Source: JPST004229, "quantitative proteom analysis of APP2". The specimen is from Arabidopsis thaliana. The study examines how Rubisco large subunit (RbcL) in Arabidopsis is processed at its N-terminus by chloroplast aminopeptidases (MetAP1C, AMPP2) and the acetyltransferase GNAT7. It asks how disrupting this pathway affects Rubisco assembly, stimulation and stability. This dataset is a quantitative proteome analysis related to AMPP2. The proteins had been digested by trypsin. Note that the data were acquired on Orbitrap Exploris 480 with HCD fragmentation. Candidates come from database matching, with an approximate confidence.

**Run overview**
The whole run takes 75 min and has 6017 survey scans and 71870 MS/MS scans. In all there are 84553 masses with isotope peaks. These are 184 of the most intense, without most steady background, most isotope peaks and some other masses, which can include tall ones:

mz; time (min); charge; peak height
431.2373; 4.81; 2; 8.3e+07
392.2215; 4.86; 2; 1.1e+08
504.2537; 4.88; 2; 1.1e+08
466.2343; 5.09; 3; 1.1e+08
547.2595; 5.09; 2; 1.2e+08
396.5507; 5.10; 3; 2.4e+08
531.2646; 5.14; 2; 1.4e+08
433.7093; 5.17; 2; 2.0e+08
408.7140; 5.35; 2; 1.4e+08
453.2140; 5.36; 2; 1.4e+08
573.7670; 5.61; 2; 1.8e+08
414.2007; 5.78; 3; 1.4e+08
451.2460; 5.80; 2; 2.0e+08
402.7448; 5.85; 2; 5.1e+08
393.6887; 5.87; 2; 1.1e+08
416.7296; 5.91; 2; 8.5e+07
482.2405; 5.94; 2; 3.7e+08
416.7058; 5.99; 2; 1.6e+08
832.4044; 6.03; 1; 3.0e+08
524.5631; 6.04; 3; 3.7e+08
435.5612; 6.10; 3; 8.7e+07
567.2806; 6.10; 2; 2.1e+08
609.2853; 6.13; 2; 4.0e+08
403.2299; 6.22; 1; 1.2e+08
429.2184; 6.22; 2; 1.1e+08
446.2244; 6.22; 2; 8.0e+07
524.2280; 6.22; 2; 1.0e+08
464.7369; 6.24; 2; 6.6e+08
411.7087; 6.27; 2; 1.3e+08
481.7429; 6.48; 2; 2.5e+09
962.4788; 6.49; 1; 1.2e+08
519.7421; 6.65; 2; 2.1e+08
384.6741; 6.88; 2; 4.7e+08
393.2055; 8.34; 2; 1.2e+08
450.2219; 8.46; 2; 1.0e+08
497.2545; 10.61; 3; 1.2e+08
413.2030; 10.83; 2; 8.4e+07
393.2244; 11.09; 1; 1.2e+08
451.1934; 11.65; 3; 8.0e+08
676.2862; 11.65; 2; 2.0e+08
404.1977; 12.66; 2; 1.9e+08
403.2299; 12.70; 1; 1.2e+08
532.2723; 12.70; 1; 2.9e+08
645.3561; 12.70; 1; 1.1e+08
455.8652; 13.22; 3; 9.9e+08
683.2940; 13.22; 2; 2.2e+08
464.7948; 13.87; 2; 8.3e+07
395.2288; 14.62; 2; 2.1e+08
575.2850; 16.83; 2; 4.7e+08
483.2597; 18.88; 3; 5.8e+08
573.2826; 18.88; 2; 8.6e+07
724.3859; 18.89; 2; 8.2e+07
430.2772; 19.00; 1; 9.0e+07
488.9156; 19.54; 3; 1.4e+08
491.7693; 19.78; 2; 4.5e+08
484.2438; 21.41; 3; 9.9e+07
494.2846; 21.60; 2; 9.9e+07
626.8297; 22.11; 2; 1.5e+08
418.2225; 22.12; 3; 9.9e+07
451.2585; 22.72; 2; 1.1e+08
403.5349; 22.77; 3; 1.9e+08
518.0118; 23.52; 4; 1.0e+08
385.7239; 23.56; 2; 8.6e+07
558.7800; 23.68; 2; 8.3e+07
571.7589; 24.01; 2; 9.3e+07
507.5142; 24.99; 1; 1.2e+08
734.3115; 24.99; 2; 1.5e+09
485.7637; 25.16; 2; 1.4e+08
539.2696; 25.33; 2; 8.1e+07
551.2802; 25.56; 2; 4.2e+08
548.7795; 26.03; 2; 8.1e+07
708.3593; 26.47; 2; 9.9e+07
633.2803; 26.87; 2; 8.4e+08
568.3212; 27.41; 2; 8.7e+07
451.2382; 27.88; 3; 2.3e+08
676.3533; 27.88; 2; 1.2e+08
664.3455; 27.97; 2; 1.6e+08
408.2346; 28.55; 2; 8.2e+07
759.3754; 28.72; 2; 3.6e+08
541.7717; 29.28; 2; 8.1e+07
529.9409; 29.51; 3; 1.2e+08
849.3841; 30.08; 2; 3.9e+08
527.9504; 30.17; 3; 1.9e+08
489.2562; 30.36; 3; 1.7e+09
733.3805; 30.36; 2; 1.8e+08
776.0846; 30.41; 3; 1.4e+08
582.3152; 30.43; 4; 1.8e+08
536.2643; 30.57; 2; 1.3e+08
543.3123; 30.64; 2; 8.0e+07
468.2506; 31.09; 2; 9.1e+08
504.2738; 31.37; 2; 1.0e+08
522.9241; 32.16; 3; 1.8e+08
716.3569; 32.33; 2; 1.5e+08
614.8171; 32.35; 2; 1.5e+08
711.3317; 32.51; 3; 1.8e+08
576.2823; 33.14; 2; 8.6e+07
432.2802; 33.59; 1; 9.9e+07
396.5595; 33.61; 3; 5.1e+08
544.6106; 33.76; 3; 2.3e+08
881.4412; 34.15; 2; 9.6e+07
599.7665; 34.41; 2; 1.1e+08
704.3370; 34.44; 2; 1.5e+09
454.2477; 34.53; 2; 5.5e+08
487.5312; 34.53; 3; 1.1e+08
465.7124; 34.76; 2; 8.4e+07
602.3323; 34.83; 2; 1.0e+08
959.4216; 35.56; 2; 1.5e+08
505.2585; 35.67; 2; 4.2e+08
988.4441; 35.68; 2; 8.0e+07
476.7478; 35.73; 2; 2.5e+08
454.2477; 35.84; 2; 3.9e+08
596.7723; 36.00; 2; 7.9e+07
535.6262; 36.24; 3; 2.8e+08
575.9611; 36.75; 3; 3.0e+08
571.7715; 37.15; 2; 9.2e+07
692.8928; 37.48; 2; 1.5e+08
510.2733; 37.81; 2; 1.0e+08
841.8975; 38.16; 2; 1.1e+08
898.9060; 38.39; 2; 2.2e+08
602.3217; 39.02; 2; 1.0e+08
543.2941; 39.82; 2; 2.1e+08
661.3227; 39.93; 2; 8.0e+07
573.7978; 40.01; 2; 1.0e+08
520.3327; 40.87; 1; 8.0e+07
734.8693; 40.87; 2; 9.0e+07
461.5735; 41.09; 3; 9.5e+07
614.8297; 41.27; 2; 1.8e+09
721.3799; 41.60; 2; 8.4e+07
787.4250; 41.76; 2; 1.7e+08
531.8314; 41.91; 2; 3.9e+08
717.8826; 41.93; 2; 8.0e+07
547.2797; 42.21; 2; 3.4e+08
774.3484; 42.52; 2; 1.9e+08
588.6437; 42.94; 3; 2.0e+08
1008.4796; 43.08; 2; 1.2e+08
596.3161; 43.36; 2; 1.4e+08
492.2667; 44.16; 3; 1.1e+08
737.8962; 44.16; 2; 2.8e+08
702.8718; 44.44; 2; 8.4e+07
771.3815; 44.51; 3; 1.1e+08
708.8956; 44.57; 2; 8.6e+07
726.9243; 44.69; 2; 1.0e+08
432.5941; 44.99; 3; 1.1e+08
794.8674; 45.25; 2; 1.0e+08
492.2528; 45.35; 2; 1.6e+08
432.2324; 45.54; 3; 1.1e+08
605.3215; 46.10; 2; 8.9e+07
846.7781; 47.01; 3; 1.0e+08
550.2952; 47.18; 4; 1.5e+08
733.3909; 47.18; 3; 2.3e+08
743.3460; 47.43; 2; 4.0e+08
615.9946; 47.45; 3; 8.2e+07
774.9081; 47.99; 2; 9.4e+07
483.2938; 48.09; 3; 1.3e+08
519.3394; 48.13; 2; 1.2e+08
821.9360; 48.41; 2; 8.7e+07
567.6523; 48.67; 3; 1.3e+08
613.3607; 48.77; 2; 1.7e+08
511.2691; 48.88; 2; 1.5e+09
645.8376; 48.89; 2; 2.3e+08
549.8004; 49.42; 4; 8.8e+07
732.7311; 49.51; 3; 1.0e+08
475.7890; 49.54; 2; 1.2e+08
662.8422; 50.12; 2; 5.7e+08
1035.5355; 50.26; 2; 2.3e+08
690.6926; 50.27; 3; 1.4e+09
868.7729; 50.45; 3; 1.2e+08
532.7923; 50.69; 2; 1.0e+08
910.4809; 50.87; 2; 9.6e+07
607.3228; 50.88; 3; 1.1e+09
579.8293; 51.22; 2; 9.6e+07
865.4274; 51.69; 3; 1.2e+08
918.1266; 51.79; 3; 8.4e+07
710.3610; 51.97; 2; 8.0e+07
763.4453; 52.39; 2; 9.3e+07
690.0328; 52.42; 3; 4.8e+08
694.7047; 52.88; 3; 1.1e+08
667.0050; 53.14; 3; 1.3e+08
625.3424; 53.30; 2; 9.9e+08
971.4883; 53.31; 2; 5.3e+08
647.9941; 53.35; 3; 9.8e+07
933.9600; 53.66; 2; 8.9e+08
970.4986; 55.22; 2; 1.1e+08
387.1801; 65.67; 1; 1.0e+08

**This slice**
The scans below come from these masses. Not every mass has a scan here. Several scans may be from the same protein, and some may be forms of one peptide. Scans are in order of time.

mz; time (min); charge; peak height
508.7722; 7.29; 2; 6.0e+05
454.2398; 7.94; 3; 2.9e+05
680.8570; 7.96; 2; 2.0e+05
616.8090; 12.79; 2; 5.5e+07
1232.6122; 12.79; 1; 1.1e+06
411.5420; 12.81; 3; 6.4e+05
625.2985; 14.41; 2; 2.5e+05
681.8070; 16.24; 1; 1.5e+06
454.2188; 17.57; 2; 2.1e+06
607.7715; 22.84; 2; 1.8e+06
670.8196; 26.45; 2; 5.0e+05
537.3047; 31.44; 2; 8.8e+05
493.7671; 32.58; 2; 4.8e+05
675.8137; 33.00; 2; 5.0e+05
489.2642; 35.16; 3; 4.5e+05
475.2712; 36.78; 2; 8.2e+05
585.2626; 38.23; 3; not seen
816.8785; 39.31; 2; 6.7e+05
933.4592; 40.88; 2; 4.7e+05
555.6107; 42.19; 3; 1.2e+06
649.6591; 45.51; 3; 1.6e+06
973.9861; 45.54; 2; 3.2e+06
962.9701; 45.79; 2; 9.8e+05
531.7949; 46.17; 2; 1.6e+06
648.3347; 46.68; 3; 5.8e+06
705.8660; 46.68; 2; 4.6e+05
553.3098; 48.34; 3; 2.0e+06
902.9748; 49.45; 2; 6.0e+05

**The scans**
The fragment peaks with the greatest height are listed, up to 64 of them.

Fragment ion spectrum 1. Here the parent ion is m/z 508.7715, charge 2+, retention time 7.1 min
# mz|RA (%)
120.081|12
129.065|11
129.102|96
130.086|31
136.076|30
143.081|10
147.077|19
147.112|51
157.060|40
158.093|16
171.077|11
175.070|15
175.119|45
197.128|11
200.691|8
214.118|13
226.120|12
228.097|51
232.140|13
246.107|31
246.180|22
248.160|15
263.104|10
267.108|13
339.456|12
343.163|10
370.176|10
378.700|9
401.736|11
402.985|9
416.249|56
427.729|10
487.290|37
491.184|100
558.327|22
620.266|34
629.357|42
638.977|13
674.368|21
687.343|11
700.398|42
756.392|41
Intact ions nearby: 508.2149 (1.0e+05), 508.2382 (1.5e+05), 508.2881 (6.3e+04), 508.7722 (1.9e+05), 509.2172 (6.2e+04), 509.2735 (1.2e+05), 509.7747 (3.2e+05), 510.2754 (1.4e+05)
Fragment annotation: y1-H2O = 129.102, y1-NH3 = 130.086, internal AA = 143.081, a2 = 147.077, y1 = 147.112, b2-H2O = 157.060, b2 = 175.070, internal AAA = 214.118, b3-H2O = 228.097, b3 = 246.107, y2 = 248.160, b5-H2O = 370.176, y4 = 416.249, y5 = 487.290, y6 = 558.327, y7 = 629.357, y8 = 700.398
Assignment: SSAAAAAAPATK, probability 99%
From: Photosystem I reaction center subunit II-1, chloroplastic (psaD1, Q9S7H1)

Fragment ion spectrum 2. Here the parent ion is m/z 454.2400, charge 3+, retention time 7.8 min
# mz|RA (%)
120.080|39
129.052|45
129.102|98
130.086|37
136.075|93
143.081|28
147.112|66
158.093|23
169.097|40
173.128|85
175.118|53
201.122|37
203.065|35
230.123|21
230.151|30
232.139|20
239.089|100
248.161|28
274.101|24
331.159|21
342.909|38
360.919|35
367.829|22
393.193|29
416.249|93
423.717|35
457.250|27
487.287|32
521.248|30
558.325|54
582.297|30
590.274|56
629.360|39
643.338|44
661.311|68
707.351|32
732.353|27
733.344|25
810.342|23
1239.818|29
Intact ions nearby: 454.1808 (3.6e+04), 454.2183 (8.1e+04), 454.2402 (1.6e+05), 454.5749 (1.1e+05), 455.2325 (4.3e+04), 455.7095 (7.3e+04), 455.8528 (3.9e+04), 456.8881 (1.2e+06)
Relative to scan 1, the neutral mass is about 344.17 Da heavier. Recurring here: scan 1's y1, y2, y4, y5, y6 and y7. Moved by the same mass: that scan's b3 to 590.274 (b6 here).
Fragment annotation: y1-H2O = 129.102, y1-NH3 = 130.086, y1 = 147.112, b2 = 230.151, y2 = 248.161, b7++ = 331.159, b9-H2O++ = 393.193, y4 = 416.249, y5 = 487.287, y6 = 558.325, b6 = 590.274, y7 = 629.360, b7 = 661.311, b8 = 732.353
Assignment: KTDSSAAAAAAPATK, probability 99%
From: Photosystem I reaction center subunit II-1, chloroplastic (psaD1, Q9S7H1)

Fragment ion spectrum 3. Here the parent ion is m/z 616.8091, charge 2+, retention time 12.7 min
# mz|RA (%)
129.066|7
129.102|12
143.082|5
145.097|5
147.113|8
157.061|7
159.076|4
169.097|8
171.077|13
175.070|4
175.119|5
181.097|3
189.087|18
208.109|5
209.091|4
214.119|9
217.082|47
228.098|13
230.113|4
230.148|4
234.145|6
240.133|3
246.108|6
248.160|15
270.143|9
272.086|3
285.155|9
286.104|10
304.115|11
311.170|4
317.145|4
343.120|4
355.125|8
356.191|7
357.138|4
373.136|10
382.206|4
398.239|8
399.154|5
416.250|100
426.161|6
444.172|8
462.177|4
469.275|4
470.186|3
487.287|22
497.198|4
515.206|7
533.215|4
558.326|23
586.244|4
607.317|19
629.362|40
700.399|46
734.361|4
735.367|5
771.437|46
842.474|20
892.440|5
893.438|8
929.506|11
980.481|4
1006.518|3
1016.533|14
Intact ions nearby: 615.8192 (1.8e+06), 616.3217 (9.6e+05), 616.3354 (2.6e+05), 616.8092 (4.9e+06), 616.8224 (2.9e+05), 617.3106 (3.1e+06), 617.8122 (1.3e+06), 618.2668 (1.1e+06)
Relative to scan 2, the neutral mass is about 128.09 Da lighter. Shared peaks include that scan's y1, y2, y4, y5, y6 and y7. Moved by the same mass: that scan's b7 to 533.215 (b6 here).
Fragment annotation: y1-H2O = 129.102, internal AA = 143.082, y1 = 147.113, internal SS-H2O = 157.061, internal SA = 159.076, internal AP = 169.097, internal SS = 175.070, a2 = 189.087, internal AAA = 214.119, b2 = 217.082, internal SSA-H2O = 228.098, internal SAA = 230.113, y2-H2O = 230.148, internal AAP = 240.133, internal SSA = 246.108, y2 = 248.160, internal PAT = 270.143, internal AAAA = 285.155, b3-H2O = 286.104, b3 = 304.115, internal AAAP = 311.170, internal SSAA = 317.145, b4-H2O = 373.136, y4-H2O = 398.239, y4 = 416.250, b5-H2O = 444.172, y5-H2O = 469.275, y5 = 487.287, b6-H2O = 515.206, b6 = 533.215, y6 = 558.326, b7-H2O = 586.244, y7 = 629.362, y8 = 700.399, y9 = 771.437, y10 = 842.474, y11 = 929.506, y12 = 1016.533
Assignment: TDSSAAAAAAPATK, probability 99%
From: Photosystem I reaction center subunit II-1, chloroplastic (psaD1, Q9S7H1)

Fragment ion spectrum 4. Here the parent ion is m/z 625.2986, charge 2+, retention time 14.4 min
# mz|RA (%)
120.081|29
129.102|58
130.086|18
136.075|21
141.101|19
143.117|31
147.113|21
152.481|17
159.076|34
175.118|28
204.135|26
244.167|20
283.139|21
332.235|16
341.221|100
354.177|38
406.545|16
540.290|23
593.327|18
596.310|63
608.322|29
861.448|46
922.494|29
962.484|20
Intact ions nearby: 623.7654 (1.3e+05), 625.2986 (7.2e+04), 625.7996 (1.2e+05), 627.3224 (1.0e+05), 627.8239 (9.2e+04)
Fragment annotation: y1-H2O = 129.102, y1-NH3 = 130.086, y1 = 147.113, b2 = 159.076, y2 = 204.135, y8 = 861.448, y9 = 962.484
Assignment: TGETSENVEVGK, probability 90%
From: GrpE protein homolog 1, mitochondrial (Mge1, Q9FLP3)

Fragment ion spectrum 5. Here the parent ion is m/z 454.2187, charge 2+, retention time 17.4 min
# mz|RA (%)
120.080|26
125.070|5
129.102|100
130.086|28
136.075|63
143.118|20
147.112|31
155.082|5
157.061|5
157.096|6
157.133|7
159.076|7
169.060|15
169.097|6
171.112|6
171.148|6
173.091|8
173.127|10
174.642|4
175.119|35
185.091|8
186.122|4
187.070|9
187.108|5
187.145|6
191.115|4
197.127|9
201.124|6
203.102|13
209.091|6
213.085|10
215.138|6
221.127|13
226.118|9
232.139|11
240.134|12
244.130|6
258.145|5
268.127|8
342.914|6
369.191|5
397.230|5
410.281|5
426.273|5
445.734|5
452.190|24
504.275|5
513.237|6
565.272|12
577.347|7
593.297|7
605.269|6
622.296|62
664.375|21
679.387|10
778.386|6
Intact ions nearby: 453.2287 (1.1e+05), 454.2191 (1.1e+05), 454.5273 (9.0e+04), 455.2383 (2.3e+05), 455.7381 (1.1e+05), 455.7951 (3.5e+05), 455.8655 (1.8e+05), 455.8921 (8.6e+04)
Fragment annotation: a2 = 159.076, b2-H2O = 169.060, y1 = 175.119, b2 = 187.070, a3 = 258.145, b3-H2O = 268.127, y3 = 452.190, y4 = 565.272, y5-NH3 = 605.269, y5 = 622.296, y7 = 778.386
Assignment: EGVGLNM[+31.9898]R, probability 90%
From: Photosystem I reaction center subunit II-1, chloroplastic (psaD1, Q9S7H1) (or a close relative)

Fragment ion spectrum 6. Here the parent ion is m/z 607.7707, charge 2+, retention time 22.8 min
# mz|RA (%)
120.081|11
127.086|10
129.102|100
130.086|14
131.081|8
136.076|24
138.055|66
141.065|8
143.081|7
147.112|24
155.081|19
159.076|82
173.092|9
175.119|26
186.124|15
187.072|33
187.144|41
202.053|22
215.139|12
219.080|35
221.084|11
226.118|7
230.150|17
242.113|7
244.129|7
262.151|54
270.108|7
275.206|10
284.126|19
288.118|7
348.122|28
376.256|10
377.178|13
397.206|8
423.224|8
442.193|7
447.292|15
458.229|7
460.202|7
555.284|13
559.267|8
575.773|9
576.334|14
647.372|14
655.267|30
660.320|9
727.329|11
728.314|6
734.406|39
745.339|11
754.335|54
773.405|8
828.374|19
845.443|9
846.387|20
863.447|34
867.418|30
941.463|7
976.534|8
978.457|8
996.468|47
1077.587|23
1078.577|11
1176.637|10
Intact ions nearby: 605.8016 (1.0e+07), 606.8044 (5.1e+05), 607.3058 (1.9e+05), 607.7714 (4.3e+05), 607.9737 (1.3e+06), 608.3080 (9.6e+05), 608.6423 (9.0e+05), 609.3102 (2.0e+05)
Fragment annotation: imm. Y = 136.076, b2-CH4SO = 155.081, y1 = 175.119, b2 = 219.080, y2 = 262.151, b3-CH4SO = 284.126, b3 = 348.122, y3 = 377.178, b4-CH4SO = 397.206, parent-CH4SO++ = 575.773, y5 = 655.267, y6 = 754.335, y7 = 867.418, y8-H2O = 978.457, y8 = 996.468
Assignment: AM[+15.9949]EIVYDDSR, probability 99%
From: Carbamoyl phosphate synthase arginine-specific large chain, chloroplastic (CARB, Q42601)

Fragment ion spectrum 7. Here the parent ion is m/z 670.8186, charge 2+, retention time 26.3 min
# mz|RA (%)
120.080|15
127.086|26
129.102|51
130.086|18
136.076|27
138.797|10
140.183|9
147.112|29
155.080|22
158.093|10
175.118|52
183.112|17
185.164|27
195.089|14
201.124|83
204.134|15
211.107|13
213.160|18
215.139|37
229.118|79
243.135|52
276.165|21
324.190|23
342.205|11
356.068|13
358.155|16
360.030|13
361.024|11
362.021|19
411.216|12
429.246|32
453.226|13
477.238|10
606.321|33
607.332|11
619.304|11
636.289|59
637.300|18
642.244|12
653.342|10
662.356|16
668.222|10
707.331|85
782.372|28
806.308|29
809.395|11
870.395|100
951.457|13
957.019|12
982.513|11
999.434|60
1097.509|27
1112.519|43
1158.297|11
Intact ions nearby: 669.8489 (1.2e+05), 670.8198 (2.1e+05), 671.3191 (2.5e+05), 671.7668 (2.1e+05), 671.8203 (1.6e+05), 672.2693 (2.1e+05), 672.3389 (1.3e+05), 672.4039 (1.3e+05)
Fragment annotation: imm. Y = 136.076, y1-NH3 = 158.093, y1 = 175.118, internal VL-CO = 185.164, a2 = 201.124, b2-H2O = 211.107, internal VL = 213.160, internal LE-CO = 215.139, b2 = 229.118, internal LE = 243.135, y2 = 276.165, b3-H2O = 324.190, b3 = 342.205, y6 = 636.289, y7 = 707.331, y8 = 870.395, y9 = 999.434, y10 = 1112.519
Assignment: EVLEYASGSETR, probability 99%
From: Nicotinate-nucleotide pyrophosphorylase [carboxylating], chloroplastic (QPT, Q9ZU32)

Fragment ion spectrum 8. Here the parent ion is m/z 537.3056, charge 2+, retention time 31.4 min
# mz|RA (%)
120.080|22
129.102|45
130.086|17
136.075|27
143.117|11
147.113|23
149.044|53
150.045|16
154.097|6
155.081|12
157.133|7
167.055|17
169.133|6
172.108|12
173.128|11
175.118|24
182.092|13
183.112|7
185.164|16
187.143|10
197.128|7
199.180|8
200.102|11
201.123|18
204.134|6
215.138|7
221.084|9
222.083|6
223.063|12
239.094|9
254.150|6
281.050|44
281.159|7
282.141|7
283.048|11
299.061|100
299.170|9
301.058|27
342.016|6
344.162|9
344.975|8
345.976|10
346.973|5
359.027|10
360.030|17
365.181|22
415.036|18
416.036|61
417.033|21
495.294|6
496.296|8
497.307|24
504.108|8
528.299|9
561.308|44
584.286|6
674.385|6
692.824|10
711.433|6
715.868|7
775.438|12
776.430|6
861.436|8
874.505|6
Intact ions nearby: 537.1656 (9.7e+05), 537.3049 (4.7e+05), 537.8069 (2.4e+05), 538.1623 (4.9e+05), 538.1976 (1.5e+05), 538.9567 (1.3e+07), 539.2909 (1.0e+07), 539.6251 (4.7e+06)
Fragment annotation: y1-H2O = 129.102, y1-NH3 = 130.086, y1 = 147.113, a2 = 172.108, b2-H2O = 182.092, b2 = 200.102, y2-NH3 = 201.123, y5++ = 281.159, b3-NH3 = 282.141, b3 = 299.170, internal PVM[+15.9949] = 344.162, y3 = 365.181, b5-H2O = 495.294, y5-CH4SO = 497.307, parent-H2O++ = 528.299, y5 = 561.308, y6 = 674.385, y7 = 775.438, y8 = 874.505
Assignment: QAVTIPVM[+15.9949]AK, probability 99%
From: Pyridoxal 5'-phosphate synthase subunit PDX1.3 (PDX13, Q8L940)

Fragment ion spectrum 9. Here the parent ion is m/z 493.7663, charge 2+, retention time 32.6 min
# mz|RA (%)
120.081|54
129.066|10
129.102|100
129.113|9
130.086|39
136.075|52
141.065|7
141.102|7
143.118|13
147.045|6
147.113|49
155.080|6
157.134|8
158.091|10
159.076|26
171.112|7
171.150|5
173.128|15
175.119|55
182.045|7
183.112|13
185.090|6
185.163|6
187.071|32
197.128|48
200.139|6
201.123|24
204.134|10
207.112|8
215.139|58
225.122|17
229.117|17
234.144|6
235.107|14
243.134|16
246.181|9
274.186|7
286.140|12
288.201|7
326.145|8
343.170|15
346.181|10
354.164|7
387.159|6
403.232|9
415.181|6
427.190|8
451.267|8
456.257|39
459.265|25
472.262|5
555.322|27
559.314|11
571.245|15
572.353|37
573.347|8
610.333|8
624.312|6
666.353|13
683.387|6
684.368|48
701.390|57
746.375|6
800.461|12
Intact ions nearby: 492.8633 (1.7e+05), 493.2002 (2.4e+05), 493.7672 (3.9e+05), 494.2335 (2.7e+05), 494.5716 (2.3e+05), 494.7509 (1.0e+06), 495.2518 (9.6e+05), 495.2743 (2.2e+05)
Fragment annotation: imm. R = 129.113, y1-NH3 = 158.091, a2 = 159.076, y1 = 175.119, b2 = 187.071, b3 = 286.140, y3 = 346.181, b4 = 415.181, y4 = 459.265, y5-NH3 = 555.322, y5 = 572.353, y6-H2O = 683.387, y6-NH3 = 684.368, y6 = 701.390, y7 = 800.461
Assignment: DAVELINGR, probability 99%
From: Nicotinate-nucleotide pyrophosphorylase [carboxylating], chloroplastic (QPT, Q9ZU32)

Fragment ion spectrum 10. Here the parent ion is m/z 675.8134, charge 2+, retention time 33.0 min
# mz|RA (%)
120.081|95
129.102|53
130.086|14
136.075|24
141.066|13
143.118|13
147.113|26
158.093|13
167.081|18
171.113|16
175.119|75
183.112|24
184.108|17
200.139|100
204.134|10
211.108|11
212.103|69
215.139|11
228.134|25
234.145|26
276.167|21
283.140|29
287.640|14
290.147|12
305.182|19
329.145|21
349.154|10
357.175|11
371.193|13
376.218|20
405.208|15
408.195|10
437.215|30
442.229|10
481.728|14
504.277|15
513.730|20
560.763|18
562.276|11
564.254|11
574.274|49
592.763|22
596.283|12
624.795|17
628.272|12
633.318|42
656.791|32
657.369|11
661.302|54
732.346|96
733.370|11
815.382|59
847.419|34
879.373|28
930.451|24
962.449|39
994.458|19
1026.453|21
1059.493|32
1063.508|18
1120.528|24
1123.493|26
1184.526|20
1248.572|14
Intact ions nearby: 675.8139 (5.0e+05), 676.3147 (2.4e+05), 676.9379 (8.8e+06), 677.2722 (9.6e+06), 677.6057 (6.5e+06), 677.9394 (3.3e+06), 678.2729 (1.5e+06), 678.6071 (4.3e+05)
Fragment annotation: y1-NH3 = 158.093, y1 = 175.119, a2 = 200.139, b2-NH3 = 211.108, b2 = 228.134, y2 = 276.167, b3 = 357.175, y3 = 405.208, y4 = 504.277, y5 = 633.318, y7 = 847.419, y8-CH4SO = 930.451, y8 = 994.458, y9-CH4SO = 1059.493, y9 = 1123.493
Assignment: NLEM[+15.9949]DVEVETR, probability 99%
From: Nicotinate-nucleotide pyrophosphorylase [carboxylating], chloroplastic (QPT, Q9ZU32)

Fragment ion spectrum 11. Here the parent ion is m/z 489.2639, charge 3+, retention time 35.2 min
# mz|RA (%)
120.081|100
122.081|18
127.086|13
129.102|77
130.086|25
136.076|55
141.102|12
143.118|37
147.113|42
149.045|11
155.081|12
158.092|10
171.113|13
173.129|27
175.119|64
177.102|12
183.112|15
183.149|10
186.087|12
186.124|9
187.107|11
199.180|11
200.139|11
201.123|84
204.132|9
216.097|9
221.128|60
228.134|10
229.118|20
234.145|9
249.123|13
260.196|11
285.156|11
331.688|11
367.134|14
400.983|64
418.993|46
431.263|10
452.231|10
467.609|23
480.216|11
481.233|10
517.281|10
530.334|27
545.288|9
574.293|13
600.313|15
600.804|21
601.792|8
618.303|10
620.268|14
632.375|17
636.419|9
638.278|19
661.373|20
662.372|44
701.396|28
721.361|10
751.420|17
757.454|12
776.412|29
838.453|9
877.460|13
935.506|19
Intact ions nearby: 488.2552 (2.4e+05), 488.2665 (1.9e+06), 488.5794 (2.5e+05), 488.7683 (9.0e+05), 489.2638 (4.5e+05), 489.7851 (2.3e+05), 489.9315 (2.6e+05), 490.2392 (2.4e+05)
Fragment annotation: y1-H2O = 129.102, y1-NH3 = 130.086, y1 = 147.113, b3 = 367.134, y4 = 431.263, b4 = 480.216, y5 = 530.334, b13-H2O++ = 601.792, b6-H2O = 620.268, b6 = 638.278, y8 = 757.454
Assignment: DNHISAAGGIVNAVK, probability 90%
From: Nicotinate-nucleotide pyrophosphorylase [carboxylating], chloroplastic (QPT, Q9ZU32)

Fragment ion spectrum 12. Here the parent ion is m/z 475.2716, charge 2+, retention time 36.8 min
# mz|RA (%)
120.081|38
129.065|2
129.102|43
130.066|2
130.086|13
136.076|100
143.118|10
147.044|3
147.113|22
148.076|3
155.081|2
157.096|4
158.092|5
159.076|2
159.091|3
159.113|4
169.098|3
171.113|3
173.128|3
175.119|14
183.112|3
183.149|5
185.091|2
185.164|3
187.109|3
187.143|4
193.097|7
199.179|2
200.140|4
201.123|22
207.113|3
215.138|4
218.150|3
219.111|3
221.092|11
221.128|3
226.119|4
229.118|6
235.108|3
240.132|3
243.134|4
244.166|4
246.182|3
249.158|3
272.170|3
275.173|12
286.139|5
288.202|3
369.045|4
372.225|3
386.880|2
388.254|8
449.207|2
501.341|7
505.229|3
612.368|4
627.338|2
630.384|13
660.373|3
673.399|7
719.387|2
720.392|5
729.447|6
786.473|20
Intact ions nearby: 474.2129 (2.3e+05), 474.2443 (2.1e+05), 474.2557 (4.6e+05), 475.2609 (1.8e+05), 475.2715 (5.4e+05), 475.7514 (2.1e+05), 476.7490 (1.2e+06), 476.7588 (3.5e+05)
Fragment annotation: internal GA = 129.065, y1-H2O = 129.102, y1-NH3 = 130.086, imm. Y = 136.076, internal IG-CO = 143.118, y1 = 147.113, internal GV = 157.096, internal IG = 171.113, a2 = 193.097, y2-H2O = 200.140, y2-NH3 = 201.123, internal EL-CO = 215.138, y2 = 218.150, b2 = 221.092, internal VE = 229.118, internal EL = 243.134, y3 = 275.173, internal GVE = 286.139, y4 = 388.254, b4 = 449.207, y5 = 501.341, y6-H2O = 612.368, y6 = 630.384, y7 = 729.447, y8 = 786.473
Assignment: YGVELIGAK, probability 99%
From: Carbamoyl phosphate synthase arginine-specific large chain, chloroplastic (CARB, Q42601)

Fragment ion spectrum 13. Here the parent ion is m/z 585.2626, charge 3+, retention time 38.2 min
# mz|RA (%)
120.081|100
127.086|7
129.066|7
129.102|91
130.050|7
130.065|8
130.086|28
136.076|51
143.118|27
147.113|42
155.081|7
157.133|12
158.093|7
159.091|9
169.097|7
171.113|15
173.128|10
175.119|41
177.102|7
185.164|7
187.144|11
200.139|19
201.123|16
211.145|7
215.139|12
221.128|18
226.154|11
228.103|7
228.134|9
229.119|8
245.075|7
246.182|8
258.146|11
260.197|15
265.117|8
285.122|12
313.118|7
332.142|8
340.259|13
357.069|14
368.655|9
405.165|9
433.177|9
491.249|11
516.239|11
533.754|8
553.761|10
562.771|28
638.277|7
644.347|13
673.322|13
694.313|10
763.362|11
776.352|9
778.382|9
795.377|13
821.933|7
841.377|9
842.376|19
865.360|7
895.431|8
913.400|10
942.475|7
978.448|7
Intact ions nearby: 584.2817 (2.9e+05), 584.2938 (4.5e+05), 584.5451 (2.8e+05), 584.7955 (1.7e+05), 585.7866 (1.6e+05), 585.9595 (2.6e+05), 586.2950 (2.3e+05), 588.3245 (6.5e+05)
Fragment annotation: imm. F = 120.081, y1-H2O = 129.102, y1-NH3 = 130.086, y1 = 147.113, y2-H2O = 200.139, y2-NH3 = 201.123, b2 = 258.146, y5 = 491.249, y6 = 638.277, b6 = 694.313, y8-CH4SO = 778.382, b7 = 841.377, y8 = 842.376, y9 = 913.400
Assignment: KEFDSSFAGFM[+15.9949]TDGAK, probability 90%
From: Cyclase-like protein 1 (CYCLASE1, Q93V74)

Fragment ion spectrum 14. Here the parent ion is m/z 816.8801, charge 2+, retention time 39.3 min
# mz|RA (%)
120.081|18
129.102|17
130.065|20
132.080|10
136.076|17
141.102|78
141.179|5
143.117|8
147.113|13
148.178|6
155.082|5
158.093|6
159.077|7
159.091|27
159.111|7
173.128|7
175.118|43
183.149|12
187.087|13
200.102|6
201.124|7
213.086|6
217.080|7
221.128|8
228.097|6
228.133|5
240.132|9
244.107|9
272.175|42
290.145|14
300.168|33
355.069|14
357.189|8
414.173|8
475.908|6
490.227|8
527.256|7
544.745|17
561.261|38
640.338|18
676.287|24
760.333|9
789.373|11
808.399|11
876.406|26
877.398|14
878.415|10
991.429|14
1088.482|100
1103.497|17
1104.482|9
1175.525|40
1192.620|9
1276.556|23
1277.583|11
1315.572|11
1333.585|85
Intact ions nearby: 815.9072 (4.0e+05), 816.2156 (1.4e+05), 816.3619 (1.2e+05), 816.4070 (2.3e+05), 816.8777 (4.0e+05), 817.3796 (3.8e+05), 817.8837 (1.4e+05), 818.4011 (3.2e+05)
Fragment annotation: y1-NH3 = 158.093, internal GT = 159.077, imm. W = 159.091, internal SI-CO = 173.128, y1 = 175.118, internal SI = 201.124, internal PD = 213.086, internal WG = 244.107, a2 = 272.175, y2 = 290.145, b2 = 300.168, b3 = 357.189, y4 = 490.227, b5-H2O = 527.256, y10++ = 544.745, y5 = 561.261, y6 = 676.287, y14++ = 760.333, y7 = 789.373, y8 = 876.406, y9 = 991.429, y10 = 1088.482, y11 = 1175.525, y12 = 1276.556, y13-H2O = 1315.572, y13 = 1333.585
Assignment: IWGTSPDSIDAAEDR, probability 99%
From: Carbamoyl phosphate synthase arginine-specific large chain, chloroplastic (CARB, Q42601)

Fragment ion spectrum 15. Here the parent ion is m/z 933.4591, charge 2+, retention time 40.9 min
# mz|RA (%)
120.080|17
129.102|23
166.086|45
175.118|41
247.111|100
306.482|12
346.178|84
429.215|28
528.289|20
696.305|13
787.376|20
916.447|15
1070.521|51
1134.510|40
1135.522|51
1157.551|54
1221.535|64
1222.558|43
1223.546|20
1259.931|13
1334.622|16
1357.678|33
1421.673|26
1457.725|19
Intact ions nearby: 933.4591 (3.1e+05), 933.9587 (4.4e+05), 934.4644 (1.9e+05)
Fragment annotation: y1 = 175.118, b2 = 247.111, b3 = 346.178, y6 = 696.305, y9-CH4SO = 916.447, y11-CH4SO = 1070.521, y11 = 1134.510, y11 13C = 1135.522, y12-CH4SO = 1157.551, y12 = 1221.535, y13 = 1334.622, y14 = 1421.673, b15-H2O = 1457.725
Assignment: VM[+15.9949]VVSISPGNGISM[+15.9949]AESR, probability 90%
From: Uncharacterized protein (At5g39080, A0A654G6D8)

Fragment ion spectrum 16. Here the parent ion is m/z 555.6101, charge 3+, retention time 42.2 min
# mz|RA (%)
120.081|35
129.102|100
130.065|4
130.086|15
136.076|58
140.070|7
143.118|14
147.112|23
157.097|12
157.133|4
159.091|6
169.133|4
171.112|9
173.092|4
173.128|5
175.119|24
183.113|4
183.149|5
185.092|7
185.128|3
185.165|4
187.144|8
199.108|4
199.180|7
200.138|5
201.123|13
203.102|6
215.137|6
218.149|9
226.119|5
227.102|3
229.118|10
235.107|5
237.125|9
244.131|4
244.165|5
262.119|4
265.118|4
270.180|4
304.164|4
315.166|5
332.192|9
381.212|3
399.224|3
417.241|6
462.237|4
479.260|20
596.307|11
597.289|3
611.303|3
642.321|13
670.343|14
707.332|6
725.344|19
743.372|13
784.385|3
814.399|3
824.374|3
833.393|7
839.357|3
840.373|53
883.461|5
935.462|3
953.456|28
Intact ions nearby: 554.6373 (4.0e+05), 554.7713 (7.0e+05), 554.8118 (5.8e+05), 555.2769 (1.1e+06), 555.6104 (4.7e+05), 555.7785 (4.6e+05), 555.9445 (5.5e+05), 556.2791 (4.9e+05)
Fragment annotation: imm. F = 120.081, y1-H2O = 129.102, y1-NH3 = 130.086, imm. Y = 136.076, y1 = 147.112, y2-H2O = 200.138, y2-NH3 = 201.123, a2 = 203.102, y2 = 218.149, y3-NH3 = 315.166, y3 = 332.192, y4-NH3 = 462.237, y4 = 479.260, y5 = 642.321, b6-H2O = 670.343, y6 = 743.372, y7 = 814.399
Assignment: ETTIKDYATYFNAK, probability 99%
From: 1-aminocyclopropane-1-carboxylate oxidase homolog 3 (At1g06650, Q8H1S4)

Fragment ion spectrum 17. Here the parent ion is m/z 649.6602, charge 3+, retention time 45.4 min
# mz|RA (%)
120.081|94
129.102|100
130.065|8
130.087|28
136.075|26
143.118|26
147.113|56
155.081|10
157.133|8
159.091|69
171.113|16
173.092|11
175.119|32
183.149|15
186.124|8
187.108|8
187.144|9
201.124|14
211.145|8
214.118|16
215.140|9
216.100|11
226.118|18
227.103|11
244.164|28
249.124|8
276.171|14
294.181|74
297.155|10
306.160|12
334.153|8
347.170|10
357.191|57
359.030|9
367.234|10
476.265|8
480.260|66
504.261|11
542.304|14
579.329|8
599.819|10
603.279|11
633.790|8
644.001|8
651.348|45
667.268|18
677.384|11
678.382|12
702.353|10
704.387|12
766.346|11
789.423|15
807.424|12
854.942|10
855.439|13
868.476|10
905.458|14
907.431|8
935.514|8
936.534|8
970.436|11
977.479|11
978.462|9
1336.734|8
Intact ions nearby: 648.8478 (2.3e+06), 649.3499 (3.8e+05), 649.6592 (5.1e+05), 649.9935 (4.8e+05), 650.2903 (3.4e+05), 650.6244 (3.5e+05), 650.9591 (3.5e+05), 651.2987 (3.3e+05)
Fragment annotation: imm. F = 120.081, y1 = 175.119, b3 = 216.100, y5-CH4SO = 603.279, y11++ = 633.790, y5 = 667.268, y6 = 766.346, y8 = 970.436
Assignment: AGSPGIVVPQAGFVSM[+15.9949]EER, probability 90%
From: Glutamate--tRNA ligase, chloroplastic/mitochondrial (OVA3, Q9FEA2)

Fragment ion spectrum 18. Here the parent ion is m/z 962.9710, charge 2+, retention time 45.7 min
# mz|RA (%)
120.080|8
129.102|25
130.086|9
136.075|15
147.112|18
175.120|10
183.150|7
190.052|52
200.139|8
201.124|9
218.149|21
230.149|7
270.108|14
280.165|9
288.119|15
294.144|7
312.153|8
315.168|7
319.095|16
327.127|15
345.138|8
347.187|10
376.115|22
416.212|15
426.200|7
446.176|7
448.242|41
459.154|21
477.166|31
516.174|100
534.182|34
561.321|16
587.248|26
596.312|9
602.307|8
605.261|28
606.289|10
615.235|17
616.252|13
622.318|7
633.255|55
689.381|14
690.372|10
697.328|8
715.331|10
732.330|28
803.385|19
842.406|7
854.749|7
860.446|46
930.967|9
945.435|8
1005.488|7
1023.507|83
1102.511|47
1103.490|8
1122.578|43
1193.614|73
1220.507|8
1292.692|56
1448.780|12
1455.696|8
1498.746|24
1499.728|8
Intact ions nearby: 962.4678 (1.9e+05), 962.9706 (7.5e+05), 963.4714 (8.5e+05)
Fragment annotation: y1-H2O = 129.102, y1-NH3 = 130.086, imm. Y = 136.075, y1 = 147.112, b1 = 190.052, y2-H2O = 200.139, y2-NH3 = 201.124, y2 = 218.149, internal EGT-H2O = 270.108, internal EGT = 288.119, internal GTGV = 315.168, b2 = 319.095, internal EGTG = 345.138, y3 = 347.187, b3 = 376.115, y4 = 448.242, b4-H2O = 459.154, b4 = 477.166, b5-H2O = 516.174, b5 = 534.182, y5 = 561.321, a6 = 605.261, b6-H2O = 615.235, b6 = 633.255, y7 = 689.381, b7 = 732.330, y9 = 860.446, parent-CH4SO++ = 930.967, y10-H2O = 1005.488, y10 = 1023.507, y11 = 1122.578, y12 = 1193.614, y13 = 1292.692, y15 = 1448.780
Assignment: [+42.0106]-M[+15.9949]EGTGVVAVYGNGAITEAK, probability 99%
From: Pyridoxal 5'-phosphate synthase subunit PDX1.3 (PDX13, Q8L940)

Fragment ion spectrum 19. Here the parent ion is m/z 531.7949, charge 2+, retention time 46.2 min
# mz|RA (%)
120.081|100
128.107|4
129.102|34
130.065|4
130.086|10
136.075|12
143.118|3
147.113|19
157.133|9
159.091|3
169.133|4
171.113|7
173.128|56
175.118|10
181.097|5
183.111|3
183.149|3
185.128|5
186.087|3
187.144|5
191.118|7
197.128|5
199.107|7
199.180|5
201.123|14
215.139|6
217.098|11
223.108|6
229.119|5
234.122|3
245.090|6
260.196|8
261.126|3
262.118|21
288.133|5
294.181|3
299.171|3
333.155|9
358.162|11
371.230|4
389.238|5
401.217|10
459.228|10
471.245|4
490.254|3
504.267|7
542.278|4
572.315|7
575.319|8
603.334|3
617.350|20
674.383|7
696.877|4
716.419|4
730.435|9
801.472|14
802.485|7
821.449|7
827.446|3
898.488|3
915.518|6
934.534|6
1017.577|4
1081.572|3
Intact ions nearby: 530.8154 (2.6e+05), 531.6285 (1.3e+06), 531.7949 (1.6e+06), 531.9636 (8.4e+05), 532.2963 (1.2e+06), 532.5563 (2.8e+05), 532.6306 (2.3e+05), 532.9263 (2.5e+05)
Fragment annotation: imm. F = 120.081, y1-H2O = 129.102, y1-NH3 = 130.086, y1 = 147.113, internal AI-CO = 157.133, internal AI = 185.128, internal NA = 186.087, internal LD = 229.119, a2 = 234.122, b2-NH3 = 245.090, y2 = 260.196, b2 = 262.118, internal NAI = 299.171, b3 = 333.155, internal LDE = 358.162, y3-H2O = 371.230, y3 = 389.238, internal ILDE = 471.245, y4 = 504.267, y5 = 617.350, y6 = 730.435, y7 = 801.472, y8-NH3 = 898.488, y8 = 915.518
Assignment: FNAILDELK, probability 99%
From: Carbamoyl phosphate synthase arginine-specific large chain, chloroplastic (CARB, Q42601)
Likely also present: SIPTIM[+15.9949]IFVNGEKK (3+, m/z 531.63): b2 = 201.123, y6 = 674.383, y7 = 821.449, y8 = 934.534, y9 = 1081.572

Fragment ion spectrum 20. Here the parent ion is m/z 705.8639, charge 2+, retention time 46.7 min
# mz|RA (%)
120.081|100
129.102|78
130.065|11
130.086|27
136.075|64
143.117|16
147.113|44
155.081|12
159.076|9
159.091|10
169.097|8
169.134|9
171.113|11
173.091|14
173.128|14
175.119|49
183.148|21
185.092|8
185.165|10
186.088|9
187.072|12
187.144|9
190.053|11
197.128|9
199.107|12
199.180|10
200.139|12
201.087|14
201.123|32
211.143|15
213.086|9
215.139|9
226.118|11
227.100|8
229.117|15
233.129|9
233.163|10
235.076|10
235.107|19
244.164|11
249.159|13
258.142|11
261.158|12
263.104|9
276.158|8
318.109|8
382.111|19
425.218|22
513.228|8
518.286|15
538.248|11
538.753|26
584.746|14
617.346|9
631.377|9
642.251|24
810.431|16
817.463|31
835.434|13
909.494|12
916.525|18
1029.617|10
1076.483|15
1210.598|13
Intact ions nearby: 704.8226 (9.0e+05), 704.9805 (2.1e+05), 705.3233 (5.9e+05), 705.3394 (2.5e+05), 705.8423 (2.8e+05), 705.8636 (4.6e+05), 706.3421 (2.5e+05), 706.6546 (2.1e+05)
Fragment annotation: y1-H2O = 129.102, y1-NH3 = 130.086, y1 = 147.113, b2 = 235.076, y2-H2O = 258.142, y2 = 276.158, b3-CH4SO = 318.109, b3 = 382.111, y4 = 518.286, y5 = 617.346, y7 = 817.463, y8 = 916.525, y9 = 1029.617
Assignment: M[+15.9949]SM[+15.9949]LVSLVEIEK, probability 99%
From: Cysteine--tRNA ligase 2, cytoplasmic (At5g38830, B3LFA4)

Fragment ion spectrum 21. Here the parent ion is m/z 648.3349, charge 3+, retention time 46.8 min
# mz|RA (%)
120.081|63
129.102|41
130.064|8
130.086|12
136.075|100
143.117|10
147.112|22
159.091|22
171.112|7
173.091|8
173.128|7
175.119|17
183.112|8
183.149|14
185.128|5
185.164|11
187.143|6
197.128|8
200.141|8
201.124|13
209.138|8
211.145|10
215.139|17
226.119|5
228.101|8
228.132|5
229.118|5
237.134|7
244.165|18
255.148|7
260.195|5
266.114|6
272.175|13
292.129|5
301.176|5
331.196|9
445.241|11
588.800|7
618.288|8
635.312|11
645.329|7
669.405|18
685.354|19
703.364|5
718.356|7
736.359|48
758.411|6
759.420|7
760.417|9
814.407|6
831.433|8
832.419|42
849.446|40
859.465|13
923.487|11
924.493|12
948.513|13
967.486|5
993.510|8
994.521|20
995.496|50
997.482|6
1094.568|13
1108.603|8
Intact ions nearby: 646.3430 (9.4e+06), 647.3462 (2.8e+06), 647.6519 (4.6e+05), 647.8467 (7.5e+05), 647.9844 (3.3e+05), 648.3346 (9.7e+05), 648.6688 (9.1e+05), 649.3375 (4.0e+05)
Fragment annotation: imm. F = 120.081, y1-H2O = 129.102, y1-NH3 = 130.086, imm. Y = 136.075, y1 = 147.112, imm. W = 159.091, b2-NH3 = 183.112, internal IT-CO = 187.143, internal IT-H2O = 197.128, b2 = 200.141, internal VE-CO = 201.124, internal IT = 215.139, internal QV = 228.132, internal VE = 229.118, y2 = 244.165, internal TW[+3.9949] = 292.129, y3 = 331.196, y4 = 445.241, y5-NH3 = 618.288, y5 = 635.312, b6 = 685.354, y6-H2O = 718.356, y6 = 736.359, b7-H2O = 814.407, y7-H2O = 831.433, b7 = 832.419, y7 = 849.446, y8 = 948.513, a8 = 967.486, b8 = 995.496, b9 = 1094.568
Assignment: KAQVEEFYVITW[+3.9949]NSPK, probability 90%
From: Photosystem I reaction center subunit II-1, chloroplastic (psaD1, Q9S7H1) (or a close relative)

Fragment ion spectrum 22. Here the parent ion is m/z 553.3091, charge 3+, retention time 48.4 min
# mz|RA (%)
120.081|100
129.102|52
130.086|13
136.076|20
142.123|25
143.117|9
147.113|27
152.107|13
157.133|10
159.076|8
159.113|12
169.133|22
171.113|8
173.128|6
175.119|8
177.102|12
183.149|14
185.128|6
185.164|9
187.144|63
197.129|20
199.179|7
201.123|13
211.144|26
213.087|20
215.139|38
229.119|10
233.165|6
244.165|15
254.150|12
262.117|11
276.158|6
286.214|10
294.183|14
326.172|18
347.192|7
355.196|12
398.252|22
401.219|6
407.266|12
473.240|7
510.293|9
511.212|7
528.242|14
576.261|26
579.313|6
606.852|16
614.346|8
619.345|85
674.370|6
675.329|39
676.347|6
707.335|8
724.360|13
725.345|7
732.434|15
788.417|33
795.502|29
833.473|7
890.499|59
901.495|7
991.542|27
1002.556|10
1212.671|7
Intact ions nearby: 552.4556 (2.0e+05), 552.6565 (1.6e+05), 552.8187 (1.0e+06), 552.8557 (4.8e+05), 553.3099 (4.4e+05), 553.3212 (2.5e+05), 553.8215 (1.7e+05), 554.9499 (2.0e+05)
Against scan 19, this peptide measures about 595.33 Da heavier. Shared peaks include scan 19's b2 and y1. Shifted by that mass: scan 19's y5 to 1212.671 (y10 here).
Fragment annotation: imm. F = 120.081, y1-H2O = 129.102, y1-NH3 = 130.086, y1 = 147.113, y2 = 244.165, b2 = 262.117, y3-NH3 = 355.196, y10++ = 606.852, y5 = 614.346, y10 = 1212.671
Assignment: FNAILDELKIEQPK, probability 90%
From: Carbamoyl phosphate synthase arginine-specific large chain, chloroplastic (CARB, Q42601)
Likely also present: LTGTIPDIFK (2+, m/z 552.82): b2 = 215.139, y2 = 294.183, y3 = 407.266, y5 = 619.345, y7 = 833.473, y8 = 890.499, y9 = 991.542

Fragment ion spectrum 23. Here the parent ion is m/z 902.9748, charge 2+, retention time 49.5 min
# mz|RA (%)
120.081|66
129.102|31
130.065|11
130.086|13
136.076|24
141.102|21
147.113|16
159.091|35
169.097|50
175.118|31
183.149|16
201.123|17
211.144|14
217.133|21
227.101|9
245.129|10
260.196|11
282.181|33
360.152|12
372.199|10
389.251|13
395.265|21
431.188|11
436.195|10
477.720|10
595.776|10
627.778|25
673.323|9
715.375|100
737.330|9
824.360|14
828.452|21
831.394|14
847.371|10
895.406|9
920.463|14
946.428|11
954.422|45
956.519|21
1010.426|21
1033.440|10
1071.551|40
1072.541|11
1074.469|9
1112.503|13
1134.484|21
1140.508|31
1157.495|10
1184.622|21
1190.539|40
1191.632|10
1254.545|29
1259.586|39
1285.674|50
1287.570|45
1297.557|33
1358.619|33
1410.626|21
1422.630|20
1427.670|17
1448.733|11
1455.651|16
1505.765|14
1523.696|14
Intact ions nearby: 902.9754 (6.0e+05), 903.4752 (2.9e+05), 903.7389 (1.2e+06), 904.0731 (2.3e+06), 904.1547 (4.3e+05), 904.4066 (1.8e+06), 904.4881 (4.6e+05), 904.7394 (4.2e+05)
Fragment annotation: imm. Y = 136.076, y1 = 175.118, b2 = 201.123, b3-H2O = 282.181, y3 = 389.251, y6 = 715.375, y7 = 828.452, y8 = 956.519, y9 = 1071.551, y10 = 1184.622, y11 = 1285.674, y12 = 1448.733, y13 = 1505.765
Assignment: LSVGYTLDQIPNDITR, probability 99%
From: Carbamoyl phosphate synthase arginine-specific large chain, chloroplastic (CARB, Q42601)
Likely also present: DRPNPSTGEWFPAPFDASSVDNM[+15.9949]R (3+, m/z 903.74): y3 = 436.195, y7 = 824.360, b9 = 954.422, y9 = 1010.426, b10 = 1140.508, y10 = 1157.495, y11 = 1254.545, b11 = 1287.570, y13 = 1422.630

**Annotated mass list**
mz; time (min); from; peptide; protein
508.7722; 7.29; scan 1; SSAAAAAAPATK; psaD1
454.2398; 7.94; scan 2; KTDSSAAAAAAPATK; psaD1
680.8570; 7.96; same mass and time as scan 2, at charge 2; KTDSSAAAAAAPATK; psaD1
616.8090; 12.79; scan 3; TDSSAAAAAAPATK; psaD1
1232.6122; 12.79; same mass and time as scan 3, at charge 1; TDSSAAAAAAPATK; psaD1
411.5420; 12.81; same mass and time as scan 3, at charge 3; TDSSAAAAAAPATK; psaD1
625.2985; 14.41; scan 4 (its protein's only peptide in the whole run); TGETSENVEVGK; Mge1 (rests on one peptide)
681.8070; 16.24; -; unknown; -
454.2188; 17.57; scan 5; EGVGLNM[+31.9898]R; psaD1 (or a close relative)
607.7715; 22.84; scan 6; AM[+15.9949]EIVYDDSR; CARB
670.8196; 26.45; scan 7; EVLEYASGSETR; QPT
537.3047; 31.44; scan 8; QAVTIPVM[+15.9949]AK; PDX13
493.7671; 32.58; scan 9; DAVELINGR; QPT
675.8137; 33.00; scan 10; NLEM[+15.9949]DVEVETR; QPT
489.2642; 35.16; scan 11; DNHISAAGGIVNAVK; QPT
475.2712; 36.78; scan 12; YGVELIGAK; CARB
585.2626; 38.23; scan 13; KEFDSSFAGFM[+15.9949]TDGAK; CYCLASE1
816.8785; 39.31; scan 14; IWGTSPDSIDAAEDR; CARB
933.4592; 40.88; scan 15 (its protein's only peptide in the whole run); VM[+15.9949]VVSISPGNGISM[+15.9949]AESR; Uncharacterized protein (A0A654G6D8) (rests on one peptide)
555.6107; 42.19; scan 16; ETTIKDYATYFNAK; At1g06650
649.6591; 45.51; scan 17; AGSPGIVVPQAGFVSM[+15.9949]EER; OVA3
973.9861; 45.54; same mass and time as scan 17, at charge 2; AGSPGIVVPQAGFVSM[+15.9949]EER; OVA3
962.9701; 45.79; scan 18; [+42.0106]-M[+15.9949]EGTGVVAVYGNGAITEAK; PDX13
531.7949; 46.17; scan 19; FNAILDELK; CARB
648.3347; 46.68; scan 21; KAQVEEFYVITW[+3.9949]NSPK; psaD1 (or a close relative)
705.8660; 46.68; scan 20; M[+15.9949]SM[+15.9949]LVSLVEIEK; At5g38830
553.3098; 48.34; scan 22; FNAILDELKIEQPK; CARB
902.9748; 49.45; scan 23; LSVGYTLDQIPNDITR; CARB

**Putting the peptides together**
- Scans 1, 2, 3, 5 and 21: 5 peptides of Photosystem I reaction center subunit II-1, chloroplastic (psaD1, Q9S7H1). These scans cover residues 47-61, 91-106 and 180-187 of its 208 residues. 2 of the peptides could also come from a close relative.
- Scans 6, 12, 14, 19, 22 and 23: 6 peptides of Carbamoyl phosphate synthase arginine-specific large chain, chloroplastic (CARB, Q42601). These scans cover residues 202-210, 418-433, 764-778, 781-794 and 827-836 of its 1187 residues.
- Scans 7, 9, 10 and 11: 4 peptides of Nicotinate-nucleotide pyrophosphorylase [carboxylating], chloroplastic (QPT, Q9ZU32). These scans cover residues 205-219, 229-239, 246-257 and 282-290 of its 348 residues.
- Scans 8 and 18: 2 peptides of Pyridoxal 5'-phosphate synthase subunit PDX1.3 (PDX13, Q8L940). These scans cover residues 1-19 and 88-97 of its 309 residues.